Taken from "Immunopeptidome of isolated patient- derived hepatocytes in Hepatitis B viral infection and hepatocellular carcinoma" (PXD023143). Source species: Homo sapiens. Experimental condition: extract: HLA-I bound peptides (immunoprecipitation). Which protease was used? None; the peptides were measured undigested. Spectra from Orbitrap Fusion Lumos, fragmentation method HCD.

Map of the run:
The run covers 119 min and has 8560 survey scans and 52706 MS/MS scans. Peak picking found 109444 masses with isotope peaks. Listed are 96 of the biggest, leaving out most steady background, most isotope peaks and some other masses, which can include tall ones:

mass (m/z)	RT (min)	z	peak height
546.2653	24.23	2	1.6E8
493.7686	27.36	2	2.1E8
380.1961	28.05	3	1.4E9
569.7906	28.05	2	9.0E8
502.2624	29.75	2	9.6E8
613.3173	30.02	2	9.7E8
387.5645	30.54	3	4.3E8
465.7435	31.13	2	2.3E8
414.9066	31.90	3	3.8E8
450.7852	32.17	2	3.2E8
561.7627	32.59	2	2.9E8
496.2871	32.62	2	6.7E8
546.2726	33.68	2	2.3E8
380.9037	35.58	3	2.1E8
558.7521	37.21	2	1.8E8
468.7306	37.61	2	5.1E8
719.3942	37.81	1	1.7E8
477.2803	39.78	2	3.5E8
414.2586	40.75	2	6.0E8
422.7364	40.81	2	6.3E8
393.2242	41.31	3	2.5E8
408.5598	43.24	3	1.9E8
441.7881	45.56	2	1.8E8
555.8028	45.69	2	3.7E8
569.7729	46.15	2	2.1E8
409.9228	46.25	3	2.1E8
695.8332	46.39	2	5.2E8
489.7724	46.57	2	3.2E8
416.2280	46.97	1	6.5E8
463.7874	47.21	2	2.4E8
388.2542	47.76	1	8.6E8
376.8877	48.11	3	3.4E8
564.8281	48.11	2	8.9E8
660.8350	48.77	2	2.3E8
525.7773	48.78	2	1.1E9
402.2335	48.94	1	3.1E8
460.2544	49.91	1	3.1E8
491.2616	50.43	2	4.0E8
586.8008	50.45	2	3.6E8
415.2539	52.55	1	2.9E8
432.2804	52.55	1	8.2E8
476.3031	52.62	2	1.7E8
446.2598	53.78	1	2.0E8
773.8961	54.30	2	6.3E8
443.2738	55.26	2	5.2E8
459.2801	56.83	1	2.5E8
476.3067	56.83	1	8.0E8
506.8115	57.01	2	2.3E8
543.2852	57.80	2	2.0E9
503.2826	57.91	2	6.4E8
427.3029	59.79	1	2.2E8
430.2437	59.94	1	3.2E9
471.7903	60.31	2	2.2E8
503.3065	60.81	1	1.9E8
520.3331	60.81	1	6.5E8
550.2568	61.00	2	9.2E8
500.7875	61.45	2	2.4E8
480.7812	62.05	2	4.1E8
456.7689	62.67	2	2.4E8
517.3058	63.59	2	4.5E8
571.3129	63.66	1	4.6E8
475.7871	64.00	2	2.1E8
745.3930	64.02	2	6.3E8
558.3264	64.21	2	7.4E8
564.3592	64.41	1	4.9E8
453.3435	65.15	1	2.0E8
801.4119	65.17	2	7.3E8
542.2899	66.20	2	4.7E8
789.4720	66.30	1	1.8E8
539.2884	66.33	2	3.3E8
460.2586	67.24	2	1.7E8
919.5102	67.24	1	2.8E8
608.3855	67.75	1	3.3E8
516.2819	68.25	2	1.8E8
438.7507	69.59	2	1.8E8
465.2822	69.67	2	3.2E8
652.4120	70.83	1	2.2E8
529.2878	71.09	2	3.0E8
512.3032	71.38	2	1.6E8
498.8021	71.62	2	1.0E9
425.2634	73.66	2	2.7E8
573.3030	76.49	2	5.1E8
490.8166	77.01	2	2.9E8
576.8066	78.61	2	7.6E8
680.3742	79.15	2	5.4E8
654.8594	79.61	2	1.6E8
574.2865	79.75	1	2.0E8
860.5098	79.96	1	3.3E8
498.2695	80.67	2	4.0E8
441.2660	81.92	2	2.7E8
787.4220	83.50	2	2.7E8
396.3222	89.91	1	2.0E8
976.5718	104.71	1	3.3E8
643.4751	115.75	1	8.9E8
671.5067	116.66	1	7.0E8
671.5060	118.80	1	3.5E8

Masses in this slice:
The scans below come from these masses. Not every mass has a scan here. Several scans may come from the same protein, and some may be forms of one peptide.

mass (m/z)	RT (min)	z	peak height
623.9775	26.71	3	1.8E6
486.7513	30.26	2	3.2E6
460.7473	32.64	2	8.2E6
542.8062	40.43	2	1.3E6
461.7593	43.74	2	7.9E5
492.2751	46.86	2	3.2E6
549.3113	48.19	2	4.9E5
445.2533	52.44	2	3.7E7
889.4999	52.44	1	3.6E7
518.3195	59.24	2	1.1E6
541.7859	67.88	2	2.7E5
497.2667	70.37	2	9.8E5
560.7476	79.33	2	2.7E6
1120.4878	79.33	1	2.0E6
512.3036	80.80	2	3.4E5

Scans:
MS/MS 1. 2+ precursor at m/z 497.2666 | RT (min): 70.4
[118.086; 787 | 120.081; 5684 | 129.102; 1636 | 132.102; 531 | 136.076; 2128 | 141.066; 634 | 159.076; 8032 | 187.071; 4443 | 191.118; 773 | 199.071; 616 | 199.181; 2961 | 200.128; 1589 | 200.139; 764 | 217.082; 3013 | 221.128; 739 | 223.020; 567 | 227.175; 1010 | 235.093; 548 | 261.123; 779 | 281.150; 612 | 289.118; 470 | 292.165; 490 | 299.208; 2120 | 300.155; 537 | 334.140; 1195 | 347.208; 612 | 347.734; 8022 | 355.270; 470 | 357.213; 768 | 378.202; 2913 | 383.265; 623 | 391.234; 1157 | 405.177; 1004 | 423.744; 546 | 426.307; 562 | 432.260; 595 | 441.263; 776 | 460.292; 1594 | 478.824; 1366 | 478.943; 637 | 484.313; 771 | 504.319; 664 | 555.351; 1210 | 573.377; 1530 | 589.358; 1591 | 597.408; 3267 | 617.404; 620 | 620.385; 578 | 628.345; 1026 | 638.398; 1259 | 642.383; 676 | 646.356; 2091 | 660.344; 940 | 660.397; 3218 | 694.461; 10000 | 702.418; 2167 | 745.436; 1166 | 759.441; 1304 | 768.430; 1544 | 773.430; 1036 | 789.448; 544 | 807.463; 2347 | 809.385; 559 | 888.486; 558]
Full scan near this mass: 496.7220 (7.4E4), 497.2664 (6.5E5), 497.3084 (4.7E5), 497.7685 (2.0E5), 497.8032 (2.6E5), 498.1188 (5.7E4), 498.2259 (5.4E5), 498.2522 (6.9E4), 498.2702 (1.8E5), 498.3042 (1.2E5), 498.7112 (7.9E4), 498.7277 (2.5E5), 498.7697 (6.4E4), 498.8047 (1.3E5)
Ion assignments: y2 +ES at 235.093, y5 +KLL at 589.358, y6 +A at 660.397, y7 +F at 807.463, b2 +DA at 187.071, b3 +F at 334.140, b4 +A at 405.177, b6 +KL at 646.356, b7 +L at 759.441, b8 +E at 888.486, y2-18 at 217.082, y6-18 at 642.383, y7-18 at 789.448, b6-18 at 628.345, a2 at 159.076, int FAK at 347.208, int KLL at 355.270, int AKLL at 426.307, int FAKL at 460.292, int KLLE at 484.313, immonium F at 120.081
Match: DAFAKLLES - 99%
Source protein: AP-3 complex subunit delta-1 (AP3D1, O14617)

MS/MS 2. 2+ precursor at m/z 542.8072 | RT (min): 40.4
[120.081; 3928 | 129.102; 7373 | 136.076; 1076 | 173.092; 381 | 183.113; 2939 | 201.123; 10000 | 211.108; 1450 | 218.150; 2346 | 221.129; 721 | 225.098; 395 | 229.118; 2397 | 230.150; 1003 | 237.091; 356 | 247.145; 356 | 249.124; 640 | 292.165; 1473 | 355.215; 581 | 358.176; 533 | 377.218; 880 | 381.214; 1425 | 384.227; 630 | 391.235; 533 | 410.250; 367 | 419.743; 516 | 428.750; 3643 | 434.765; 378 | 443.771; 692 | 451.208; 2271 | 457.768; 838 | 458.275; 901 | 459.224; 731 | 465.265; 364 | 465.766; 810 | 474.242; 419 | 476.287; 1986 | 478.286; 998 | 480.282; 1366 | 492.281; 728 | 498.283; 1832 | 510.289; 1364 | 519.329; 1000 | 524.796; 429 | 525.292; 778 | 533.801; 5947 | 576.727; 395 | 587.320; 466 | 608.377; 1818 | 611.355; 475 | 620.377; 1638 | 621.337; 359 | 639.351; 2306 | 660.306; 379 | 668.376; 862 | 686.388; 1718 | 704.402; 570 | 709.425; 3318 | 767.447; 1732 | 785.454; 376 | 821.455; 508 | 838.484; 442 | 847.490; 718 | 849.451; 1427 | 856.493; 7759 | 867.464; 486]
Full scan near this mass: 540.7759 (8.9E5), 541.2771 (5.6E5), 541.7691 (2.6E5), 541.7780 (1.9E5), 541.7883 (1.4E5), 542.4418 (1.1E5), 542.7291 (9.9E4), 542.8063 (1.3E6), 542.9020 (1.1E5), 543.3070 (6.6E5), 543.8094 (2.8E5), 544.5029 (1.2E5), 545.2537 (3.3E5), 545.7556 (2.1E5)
Ion assignments: y2 +KA at 218.150, y3 +Y at 381.214, y4 +V at 480.282, y5 +K at 608.377, y6 +T at 709.425, y6^2+ at 355.215, y7 +F at 856.493, y7^2+ at 428.750, y8^2+ +V at 478.286, b2 +EV at 229.118, b6 at 704.402, b7 +Y at 867.464, b8^2+ +K at 498.283, y7-18 at 838.484, y7-18^2+ at 419.743, b2-18 at 211.108, b3-18 at 358.176, b4-18 at 459.224, b5-18 at 587.320, b6-18 at 686.388, b7-18 at 849.451, a2 at 201.123, p-18^2+ at 533.801, int FT-28 at 221.129, int TK at 230.150, int VF at 247.145, int FT at 249.124, int YK at 292.165, int FTK at 377.218, int KVY at 391.235, int VFTK at 476.287, int TKVY at 492.281, int KVYK at 519.329, immonium F at 120.081, immonium Y at 136.076
Match: EVFTKVYKA - 99%
Source protein: Neudesin (NENF, Q9UMX5)

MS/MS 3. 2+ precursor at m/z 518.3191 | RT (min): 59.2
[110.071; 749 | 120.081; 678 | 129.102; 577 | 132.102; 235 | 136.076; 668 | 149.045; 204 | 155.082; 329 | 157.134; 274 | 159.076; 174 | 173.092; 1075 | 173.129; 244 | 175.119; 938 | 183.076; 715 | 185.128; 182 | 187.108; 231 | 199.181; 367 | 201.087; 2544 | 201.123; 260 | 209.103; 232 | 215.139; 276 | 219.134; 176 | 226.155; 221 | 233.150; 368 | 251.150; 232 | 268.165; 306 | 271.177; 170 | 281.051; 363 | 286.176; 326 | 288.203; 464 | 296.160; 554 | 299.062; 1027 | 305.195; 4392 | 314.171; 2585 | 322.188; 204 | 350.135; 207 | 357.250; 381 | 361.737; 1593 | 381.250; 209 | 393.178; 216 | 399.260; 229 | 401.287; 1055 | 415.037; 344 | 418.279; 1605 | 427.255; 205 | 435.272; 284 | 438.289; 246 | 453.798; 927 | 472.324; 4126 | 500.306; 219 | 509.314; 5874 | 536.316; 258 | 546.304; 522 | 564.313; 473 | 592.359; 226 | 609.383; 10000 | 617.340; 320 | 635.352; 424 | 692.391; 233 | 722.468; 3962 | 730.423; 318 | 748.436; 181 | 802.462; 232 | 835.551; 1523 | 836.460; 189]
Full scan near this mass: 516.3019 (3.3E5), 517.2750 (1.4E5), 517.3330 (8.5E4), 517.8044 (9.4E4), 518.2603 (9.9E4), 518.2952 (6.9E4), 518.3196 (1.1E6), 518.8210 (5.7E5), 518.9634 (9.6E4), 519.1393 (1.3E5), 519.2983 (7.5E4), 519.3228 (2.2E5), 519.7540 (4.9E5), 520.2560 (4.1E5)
Ion assignments: y1 +R at 175.119, y2 +L at 288.203, y3 +I at 401.287, y4 +A at 472.324, y5 +H at 609.383, y5^2+ at 305.195, y6 +I at 722.468, y6^2+ at 361.737, y7 +L at 835.551, y7^2+ at 418.279, y8^2+ +A at 453.798, b2 +EA at 201.087, b3 +L at 314.171, b4 +I at 427.255, b5 +H at 564.313, b6 +A at 635.352, b7 +I at 748.436, y2-17 at 271.177, y5-17 at 592.359, b2-18 at 183.076, b3-18 at 296.160, b5-18 at 546.304, b6-18 at 617.340, b7-18 at 730.423, a2 at 173.092, a3 at 286.176, a4 at 399.260, a5 at 536.316, p-18^2+ at 509.314, int AL-28 at 157.134, int AL at 185.128, int HA at 209.103, int IH at 251.150, int IHA at 322.188, int ALIH at 435.272, immonium H at 110.071
Match: EALIHAILR - 99%
Source protein: Junction plakoglobin (JUP, P14923)

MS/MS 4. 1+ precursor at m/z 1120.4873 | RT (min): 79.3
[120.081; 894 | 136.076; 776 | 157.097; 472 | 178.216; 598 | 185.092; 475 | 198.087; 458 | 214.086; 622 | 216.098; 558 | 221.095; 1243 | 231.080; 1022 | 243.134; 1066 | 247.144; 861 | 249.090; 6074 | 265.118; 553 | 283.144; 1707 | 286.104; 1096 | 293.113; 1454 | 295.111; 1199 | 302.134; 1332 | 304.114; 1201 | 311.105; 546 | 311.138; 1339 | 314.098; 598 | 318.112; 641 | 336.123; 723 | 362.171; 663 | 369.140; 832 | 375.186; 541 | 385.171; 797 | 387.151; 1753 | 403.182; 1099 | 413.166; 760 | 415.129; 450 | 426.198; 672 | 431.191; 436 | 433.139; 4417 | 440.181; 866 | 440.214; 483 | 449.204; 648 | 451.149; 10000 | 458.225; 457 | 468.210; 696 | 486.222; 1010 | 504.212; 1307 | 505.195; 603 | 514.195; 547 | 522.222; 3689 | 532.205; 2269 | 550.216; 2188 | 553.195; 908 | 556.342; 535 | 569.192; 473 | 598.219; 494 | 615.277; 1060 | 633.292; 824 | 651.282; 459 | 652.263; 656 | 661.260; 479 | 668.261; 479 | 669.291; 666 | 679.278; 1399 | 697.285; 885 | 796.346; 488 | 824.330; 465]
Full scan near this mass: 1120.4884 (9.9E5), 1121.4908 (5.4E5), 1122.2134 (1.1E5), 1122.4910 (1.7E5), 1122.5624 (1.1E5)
Ion assignments: b2 +M(ox)T at 249.090, b3 +S at 336.123, b4 +D at 451.149, b5 +V at 550.216, b6 +F at 697.285, y2-18 at 243.134, b2-64 at 185.092, b4-64 at 387.151, b4-18 at 433.139, b5-64 at 486.222, b5-18 at 532.205, b6-64 at 633.292, b6-18 at 679.278, b7-64 at 796.346, a2 at 221.095, a5 at 522.222, a6 at 669.291, int VF at 247.144, int YE-28 at 265.118, int FY-28 at 283.144, int TSD-18 at 286.104, int YE at 293.113, int SDV at 302.134, int TSD at 304.114, int FY at 311.138, int DVF at 362.171, int TSDV at 403.182, int FYE at 440.181, int SDVF at 449.204, immonium F at 120.081, immonium Y at 136.076
Match: M(ox)TSDVFYEL - 99%
Source protein: BTB/POZ domain-containing protein 7 (BTBD7, Q9P203)

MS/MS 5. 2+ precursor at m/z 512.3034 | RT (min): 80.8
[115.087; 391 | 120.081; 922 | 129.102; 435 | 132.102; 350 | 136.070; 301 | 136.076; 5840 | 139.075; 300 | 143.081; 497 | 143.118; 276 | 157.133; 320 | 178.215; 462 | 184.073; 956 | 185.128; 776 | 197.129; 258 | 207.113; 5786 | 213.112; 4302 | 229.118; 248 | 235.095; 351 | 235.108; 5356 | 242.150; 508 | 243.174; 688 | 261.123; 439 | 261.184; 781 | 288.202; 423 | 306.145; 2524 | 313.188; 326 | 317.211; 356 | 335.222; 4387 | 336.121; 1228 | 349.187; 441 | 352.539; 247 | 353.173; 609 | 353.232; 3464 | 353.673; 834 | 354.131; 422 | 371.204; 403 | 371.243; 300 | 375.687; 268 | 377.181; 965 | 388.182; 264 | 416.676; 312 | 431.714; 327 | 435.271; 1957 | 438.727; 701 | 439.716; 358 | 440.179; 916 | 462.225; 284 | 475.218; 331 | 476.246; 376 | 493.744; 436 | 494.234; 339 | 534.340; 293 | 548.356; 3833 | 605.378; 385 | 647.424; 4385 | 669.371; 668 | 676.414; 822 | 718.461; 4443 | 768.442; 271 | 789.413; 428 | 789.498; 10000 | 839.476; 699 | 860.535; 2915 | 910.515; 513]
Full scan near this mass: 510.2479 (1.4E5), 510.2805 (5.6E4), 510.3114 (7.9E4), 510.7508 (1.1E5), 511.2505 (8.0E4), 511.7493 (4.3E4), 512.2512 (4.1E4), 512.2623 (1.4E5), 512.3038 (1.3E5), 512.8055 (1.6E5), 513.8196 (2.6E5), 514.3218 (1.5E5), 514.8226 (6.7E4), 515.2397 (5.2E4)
Ion assignments: y1 +I at 132.102, y2 +R at 288.202, y3 +F at 435.271, y4 +L at 548.356, y5 +V at 647.424, y6 +A at 718.461, y7 +A at 789.498, y8 +A at 860.535, b2 +YA at 235.108, b3 +A at 306.145, b4 +A at 377.181, b5 +V at 476.246, a2 at 207.113, a4 at 349.187, int AA-28 at 115.087, int AA at 143.081, int AAV at 242.150, int AAAV at 313.188, immonium F at 120.081, immonium Y at 136.076
Match: YAAAVLFRI - 99%
Source protein: Junction plakoglobin (JUP, P14923)

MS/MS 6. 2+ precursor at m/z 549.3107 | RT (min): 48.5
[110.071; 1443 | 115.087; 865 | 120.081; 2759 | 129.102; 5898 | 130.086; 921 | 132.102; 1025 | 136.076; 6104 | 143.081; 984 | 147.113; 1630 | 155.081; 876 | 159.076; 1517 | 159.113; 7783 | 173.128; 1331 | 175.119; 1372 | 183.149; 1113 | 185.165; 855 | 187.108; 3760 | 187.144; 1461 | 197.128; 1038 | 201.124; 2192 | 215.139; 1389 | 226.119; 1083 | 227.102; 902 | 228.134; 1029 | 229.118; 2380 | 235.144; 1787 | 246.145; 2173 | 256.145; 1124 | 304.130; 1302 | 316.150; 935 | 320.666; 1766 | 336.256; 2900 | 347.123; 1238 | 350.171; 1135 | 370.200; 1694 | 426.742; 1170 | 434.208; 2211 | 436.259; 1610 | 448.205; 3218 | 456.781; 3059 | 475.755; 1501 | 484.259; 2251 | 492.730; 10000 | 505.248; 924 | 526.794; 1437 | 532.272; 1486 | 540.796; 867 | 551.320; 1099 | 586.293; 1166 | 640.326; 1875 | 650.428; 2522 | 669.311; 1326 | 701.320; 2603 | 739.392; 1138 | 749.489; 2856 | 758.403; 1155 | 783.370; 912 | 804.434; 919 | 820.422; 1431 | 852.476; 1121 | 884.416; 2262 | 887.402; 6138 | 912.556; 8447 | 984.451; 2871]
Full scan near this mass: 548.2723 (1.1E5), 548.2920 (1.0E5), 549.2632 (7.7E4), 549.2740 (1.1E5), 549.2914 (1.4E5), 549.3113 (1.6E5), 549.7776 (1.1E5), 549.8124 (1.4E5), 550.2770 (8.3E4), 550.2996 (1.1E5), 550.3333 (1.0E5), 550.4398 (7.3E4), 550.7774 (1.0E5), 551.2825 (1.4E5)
Ion assignments: y1 +I at 132.102, y2 +N at 246.145, b5 at 640.326, b5^2+ at 320.666, b6 +V at 739.392, b6^2+ at 370.200, b7 +L at 852.476, b7^2+ at 426.742, y2-18 at 228.134, y2-17 at 229.118, p-17^2+ at 540.796, immonium H at 110.071
Match: KM(ox)LNHVLNI - 70%; alternatively GVM(ox)AHKVLNL - 15%
The evidence is split between these peptides.
Source protein: N-alpha-acetyltransferase 50 (NAA50, Q9GZZ1), if the peptide is right
Another precursor seems to contribute: SVYVYKVLK/2 at m/z 549.83, with y1 at 147.113, b2 at 187.108, b3 at 350.171, y5 at 650.428, y6 at 749.489, y7 at 912.556

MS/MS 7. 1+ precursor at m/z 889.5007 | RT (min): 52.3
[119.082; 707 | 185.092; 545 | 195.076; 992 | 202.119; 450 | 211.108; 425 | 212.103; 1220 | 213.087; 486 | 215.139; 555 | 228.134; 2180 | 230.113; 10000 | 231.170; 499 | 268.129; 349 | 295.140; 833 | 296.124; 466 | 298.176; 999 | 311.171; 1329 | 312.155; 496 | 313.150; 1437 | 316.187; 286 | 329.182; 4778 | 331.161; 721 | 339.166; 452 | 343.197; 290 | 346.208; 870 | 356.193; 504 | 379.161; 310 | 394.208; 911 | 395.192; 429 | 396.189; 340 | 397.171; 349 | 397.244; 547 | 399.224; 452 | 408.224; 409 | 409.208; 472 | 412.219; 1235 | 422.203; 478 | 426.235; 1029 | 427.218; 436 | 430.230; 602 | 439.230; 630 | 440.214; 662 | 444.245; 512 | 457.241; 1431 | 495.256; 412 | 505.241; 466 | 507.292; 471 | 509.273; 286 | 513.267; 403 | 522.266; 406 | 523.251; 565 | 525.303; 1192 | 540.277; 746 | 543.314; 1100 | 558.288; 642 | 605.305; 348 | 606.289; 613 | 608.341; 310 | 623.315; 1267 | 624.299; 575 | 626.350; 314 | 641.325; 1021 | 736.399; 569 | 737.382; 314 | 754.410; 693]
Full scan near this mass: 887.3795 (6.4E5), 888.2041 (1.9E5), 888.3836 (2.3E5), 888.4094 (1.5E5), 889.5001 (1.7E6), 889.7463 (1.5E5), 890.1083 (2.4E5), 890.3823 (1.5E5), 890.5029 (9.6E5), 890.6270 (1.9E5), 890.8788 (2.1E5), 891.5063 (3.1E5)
Ion assignments: y2 +LV at 231.170, b2 +TQ at 230.113, b3 +V at 329.182, b4 +Q at 457.241, b5 +T at 558.288, y5-18 at 543.314, b4-18 at 439.230, b4-17 at 440.214, b5-18 at 540.277, b6-18 at 641.325, b7-18 at 754.410, a2 at 202.119, int TL at 215.139, int QV at 228.134, int TTL-18 at 298.176, int QTT-18 at 313.150, int TTL at 316.187, int QTT at 331.161, int QVQ at 356.193, int VQTT at 430.230, int QTTL at 444.245
Match: TQVQTTLV - 99%
Source protein: Calponin-3 (CNN3, Q15417)

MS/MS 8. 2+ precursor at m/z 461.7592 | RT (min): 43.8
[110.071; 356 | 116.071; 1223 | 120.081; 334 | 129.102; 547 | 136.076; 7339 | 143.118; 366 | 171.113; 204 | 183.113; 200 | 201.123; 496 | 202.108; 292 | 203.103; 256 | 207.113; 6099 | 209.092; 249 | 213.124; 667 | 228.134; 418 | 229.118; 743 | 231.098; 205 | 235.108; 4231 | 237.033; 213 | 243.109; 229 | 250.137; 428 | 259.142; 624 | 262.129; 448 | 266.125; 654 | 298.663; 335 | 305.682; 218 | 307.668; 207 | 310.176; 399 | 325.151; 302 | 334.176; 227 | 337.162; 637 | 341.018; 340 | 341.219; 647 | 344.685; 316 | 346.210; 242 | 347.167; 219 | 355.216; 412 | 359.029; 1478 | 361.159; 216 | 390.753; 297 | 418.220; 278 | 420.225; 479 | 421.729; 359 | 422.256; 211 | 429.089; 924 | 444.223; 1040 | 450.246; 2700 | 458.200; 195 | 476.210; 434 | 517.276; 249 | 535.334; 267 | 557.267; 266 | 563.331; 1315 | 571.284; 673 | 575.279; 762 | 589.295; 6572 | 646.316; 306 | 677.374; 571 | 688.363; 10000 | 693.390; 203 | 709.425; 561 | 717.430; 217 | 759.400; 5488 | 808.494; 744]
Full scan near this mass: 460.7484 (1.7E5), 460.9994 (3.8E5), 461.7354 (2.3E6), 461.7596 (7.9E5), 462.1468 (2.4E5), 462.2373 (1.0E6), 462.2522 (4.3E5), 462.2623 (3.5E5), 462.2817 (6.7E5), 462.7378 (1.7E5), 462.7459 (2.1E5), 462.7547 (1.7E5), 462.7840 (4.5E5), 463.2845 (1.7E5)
Ion assignments: b2 +HQ at 266.125, b3 +A at 337.162, b4 +L at 450.246, b5 +I at 563.331, b6 +N at 677.374, y2-18 at 228.134, y2-17 at 229.118, a5 at 535.334, immonium H at 110.071
Match: HQALINQV - 90%
Source protein: Notchless protein homolog 1 (NLE1, Q9NVX2)

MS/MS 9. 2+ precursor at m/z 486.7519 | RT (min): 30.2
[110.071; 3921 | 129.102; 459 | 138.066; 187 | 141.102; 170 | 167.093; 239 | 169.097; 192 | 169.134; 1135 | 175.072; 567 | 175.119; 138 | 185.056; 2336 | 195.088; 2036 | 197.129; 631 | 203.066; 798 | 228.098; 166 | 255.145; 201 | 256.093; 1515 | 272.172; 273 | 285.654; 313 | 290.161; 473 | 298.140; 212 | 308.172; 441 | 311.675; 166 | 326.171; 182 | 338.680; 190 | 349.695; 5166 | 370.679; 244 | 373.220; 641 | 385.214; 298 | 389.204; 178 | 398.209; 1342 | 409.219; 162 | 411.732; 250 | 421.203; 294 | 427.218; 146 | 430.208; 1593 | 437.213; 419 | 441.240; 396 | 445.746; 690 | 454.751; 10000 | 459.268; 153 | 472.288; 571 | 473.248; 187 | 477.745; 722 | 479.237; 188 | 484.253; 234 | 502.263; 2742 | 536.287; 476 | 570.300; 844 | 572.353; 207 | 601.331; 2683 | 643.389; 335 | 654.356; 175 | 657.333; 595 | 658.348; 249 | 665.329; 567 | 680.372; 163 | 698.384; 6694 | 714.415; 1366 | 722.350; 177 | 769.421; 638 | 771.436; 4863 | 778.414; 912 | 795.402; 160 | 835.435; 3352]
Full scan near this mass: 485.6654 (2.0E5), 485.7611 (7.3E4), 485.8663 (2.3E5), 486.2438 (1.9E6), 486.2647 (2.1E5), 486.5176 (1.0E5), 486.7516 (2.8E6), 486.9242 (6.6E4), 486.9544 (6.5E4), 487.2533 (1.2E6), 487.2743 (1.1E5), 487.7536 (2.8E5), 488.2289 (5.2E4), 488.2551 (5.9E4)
Ion assignments: y4 at 536.287, y5 +E at 665.329, y6 +L at 778.414, y7 +G at 835.435, b2 +HG at 195.088, b3 +L at 308.172, b4 +E at 437.213, b6^2+ +M(ox)R at 370.679, b7^2+ +T at 421.203, y4-64 at 472.288, y6-64 at 714.415, y7-64 at 771.436, y7-18^2+ at 409.219, b3-18 at 290.161, a2 at 167.093, p-64^2+ at 454.751, p-18^2+ at 477.745, immonium H at 110.071
Match: HGLEM(ox)RTI - 99%
Source protein: E3 ubiquitin-protein ligase Jade-2 (JADE2, Q9NQC1)
Another precursor seems to contribute: DSAPVETPR/2 at m/z 486.24, with y1 at 175.119, b2 at 203.066, y2 at 272.172, y3 at 373.220, y4 at 502.263, y5 at 601.331, y6 at 698.384, y7 at 769.421

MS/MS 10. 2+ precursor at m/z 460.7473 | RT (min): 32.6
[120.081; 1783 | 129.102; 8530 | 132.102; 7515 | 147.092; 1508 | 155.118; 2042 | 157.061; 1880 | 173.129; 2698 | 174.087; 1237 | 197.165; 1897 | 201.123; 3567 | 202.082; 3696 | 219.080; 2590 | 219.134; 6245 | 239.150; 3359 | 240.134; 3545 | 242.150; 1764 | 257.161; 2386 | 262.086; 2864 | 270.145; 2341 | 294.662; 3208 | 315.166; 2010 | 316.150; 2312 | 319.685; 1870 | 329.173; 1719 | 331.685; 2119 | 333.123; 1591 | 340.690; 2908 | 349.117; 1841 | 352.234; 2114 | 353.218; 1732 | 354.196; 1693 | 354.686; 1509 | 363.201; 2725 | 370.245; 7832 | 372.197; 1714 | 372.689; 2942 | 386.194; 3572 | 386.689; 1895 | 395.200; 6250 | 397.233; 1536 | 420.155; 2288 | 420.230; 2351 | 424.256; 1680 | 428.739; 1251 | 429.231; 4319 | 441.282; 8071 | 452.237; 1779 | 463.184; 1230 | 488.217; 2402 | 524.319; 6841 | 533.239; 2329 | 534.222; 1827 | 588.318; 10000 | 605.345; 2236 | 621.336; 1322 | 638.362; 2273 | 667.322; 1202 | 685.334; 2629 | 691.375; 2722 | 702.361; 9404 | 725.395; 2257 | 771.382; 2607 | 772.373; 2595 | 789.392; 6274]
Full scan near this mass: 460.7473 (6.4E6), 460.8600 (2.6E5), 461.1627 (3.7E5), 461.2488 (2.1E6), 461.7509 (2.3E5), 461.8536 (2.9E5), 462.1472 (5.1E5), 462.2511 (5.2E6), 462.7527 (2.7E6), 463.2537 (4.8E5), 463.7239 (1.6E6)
Ion assignments: y1 +I at 132.102, y2 +S at 219.134, b2 +KQ at 257.161, b3 +L at 370.245, b4 +A at 441.282, b5 +M(ox) at 588.318, b5^2+ at 294.662, b6 +N at 702.361, b7 +S at 789.392, b7^2+ at 395.200, y2-18 at 201.123, y3-18 at 315.166, y3-17 at 316.150, y4-17 at 463.184, y5-18 at 533.239, y5-17 at 534.222, b2-18 at 239.150, b2-17 at 240.134, b3-18 at 352.234, b3-17 at 353.218, b4-17 at 424.256, b5-64 at 524.319, b6-64 at 638.362, b6-17 at 685.334, b7-64 at 725.395, b7-18 at 771.382, b7-17 at 772.373, b7-18^2+ at 386.194, b7-17^2+ at 386.689, p-17^2+ at 452.237, int NS-28 at 174.087, int NS at 202.082, int AM(ox) at 219.080, int QL at 242.150, int M(ox)N at 262.086, int AM(ox)N at 333.123, int M(ox)NS at 349.117, int AM(ox)NS at 420.155
Match: KQLAM(ox)NSI - 99%
Source protein: Adenosine deaminase 2 (ADA2, Q9NZK5)

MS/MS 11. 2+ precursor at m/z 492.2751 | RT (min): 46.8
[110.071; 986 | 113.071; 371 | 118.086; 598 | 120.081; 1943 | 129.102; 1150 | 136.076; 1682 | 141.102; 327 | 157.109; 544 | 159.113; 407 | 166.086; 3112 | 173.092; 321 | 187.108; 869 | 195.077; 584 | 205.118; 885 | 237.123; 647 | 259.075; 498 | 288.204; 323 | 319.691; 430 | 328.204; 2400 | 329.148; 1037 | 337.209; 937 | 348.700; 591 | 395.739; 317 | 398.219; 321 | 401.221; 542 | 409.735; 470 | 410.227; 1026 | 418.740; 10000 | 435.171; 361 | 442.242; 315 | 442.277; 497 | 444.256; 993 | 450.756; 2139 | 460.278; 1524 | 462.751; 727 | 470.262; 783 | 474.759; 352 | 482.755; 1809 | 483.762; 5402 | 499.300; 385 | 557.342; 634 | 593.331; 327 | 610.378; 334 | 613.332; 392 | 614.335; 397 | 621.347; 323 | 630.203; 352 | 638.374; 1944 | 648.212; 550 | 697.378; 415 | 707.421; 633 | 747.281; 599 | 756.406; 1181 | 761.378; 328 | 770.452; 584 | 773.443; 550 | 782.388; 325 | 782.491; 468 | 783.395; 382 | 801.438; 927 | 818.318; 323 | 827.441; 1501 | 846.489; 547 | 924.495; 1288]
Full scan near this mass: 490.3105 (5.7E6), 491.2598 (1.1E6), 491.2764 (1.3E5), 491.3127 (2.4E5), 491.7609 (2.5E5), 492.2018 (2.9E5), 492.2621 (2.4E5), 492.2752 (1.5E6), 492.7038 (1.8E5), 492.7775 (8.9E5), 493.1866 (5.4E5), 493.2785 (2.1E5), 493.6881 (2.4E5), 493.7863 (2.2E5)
Ion assignments: y1 +F at 166.086, y2 +Y at 329.148, y6 at 756.406, y7 +A at 827.441, b4 at 442.277, b5 +G at 499.300, b6^2+ +R at 328.204, b7^2+ +Y at 409.735, b6-17 at 638.374, b6-17^2+ at 319.691, b7-17 at 801.438, b7-17^2+ at 401.221, p-17^2+ at 483.762, immonium F at 120.081, immonium Y at 136.076
Match: RATIGRYF - 99%
Source protein: Helicase-like transcription factor (HLTF, Q14527)

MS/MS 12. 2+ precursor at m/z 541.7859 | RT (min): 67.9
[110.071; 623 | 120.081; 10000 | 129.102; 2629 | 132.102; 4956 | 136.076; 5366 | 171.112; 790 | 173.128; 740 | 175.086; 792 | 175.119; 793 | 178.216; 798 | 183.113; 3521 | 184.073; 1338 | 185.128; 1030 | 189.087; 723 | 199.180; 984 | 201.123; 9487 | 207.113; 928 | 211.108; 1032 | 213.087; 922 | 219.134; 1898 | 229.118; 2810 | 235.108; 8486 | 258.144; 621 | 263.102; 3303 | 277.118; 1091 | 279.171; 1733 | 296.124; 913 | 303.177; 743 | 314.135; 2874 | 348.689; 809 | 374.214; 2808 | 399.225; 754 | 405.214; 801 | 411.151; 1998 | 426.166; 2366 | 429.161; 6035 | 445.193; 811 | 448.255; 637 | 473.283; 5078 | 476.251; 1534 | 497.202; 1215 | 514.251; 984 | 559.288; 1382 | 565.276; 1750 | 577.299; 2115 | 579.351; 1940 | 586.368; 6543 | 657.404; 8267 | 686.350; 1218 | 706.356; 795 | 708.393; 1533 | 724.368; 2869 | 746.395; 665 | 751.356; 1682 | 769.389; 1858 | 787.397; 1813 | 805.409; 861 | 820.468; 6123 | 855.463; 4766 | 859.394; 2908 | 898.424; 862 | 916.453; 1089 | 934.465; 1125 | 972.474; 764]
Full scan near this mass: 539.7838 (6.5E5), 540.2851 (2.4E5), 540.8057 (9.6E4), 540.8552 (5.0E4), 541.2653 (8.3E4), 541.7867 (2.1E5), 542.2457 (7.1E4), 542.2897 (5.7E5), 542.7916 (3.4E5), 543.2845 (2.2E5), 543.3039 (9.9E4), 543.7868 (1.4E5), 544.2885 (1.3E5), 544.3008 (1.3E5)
Ion assignments: y1 +R at 175.119, y2 +Q at 303.177, y3 +A at 374.214, y4 +V at 473.283, y5 +L at 586.368, y6 +A at 657.404, y7 +Y at 820.468, b2 +DF at 263.102, b3 +Y at 426.166, b4 +A at 497.202, a2 at 235.108, int VA at 171.112, int AL at 185.128, immonium F at 120.081, immonium Y at 136.076
Match: DFYALVAQR - 99%
Source protein: Bcl-2-like protein 12 (BCL2L12, Q9HB09)

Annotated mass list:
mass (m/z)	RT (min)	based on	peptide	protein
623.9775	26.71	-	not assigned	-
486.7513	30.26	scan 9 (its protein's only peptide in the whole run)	HGLEM(ox)RTI	JADE2 (rests on one peptide)
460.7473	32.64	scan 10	KQLAM(ox)NSI	ADA2
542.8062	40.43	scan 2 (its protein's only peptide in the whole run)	EVFTKVYKA	NENF (rests on one peptide)
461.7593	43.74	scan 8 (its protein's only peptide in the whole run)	HQALINQV	NLE1 (rests on one peptide)
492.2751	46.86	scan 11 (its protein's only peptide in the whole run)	RATIGRYF	HLTF (rests on one peptide)
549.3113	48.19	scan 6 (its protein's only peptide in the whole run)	KM(ox)LNHVLNI (uncertain)	NAA50, if the peptide is right (rests on one peptide)
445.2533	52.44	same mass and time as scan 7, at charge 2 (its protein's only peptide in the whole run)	TQVQTTLV	CNN3 (rests on one peptide)
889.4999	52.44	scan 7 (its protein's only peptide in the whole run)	TQVQTTLV	CNN3 (rests on one peptide)
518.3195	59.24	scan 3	EALIHAILR	JUP
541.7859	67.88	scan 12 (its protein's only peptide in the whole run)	DFYALVAQR	BCL2L12 (rests on one peptide)
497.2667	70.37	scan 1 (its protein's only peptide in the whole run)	DAFAKLLES	AP3D1 (rests on one peptide)
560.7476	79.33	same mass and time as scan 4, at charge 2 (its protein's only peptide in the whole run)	M(ox)TSDVFYEL	BTBD7 (rests on one peptide)
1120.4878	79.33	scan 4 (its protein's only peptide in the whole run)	M(ox)TSDVFYEL	BTBD7 (rests on one peptide)
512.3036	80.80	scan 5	YAAAVLFRI	JUP

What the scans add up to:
- Scans 3 and 5: 2 peptides of Junction plakoglobin (JUP, P14923). These scans cover residues 436-444 and 644-652 of its 745 residues.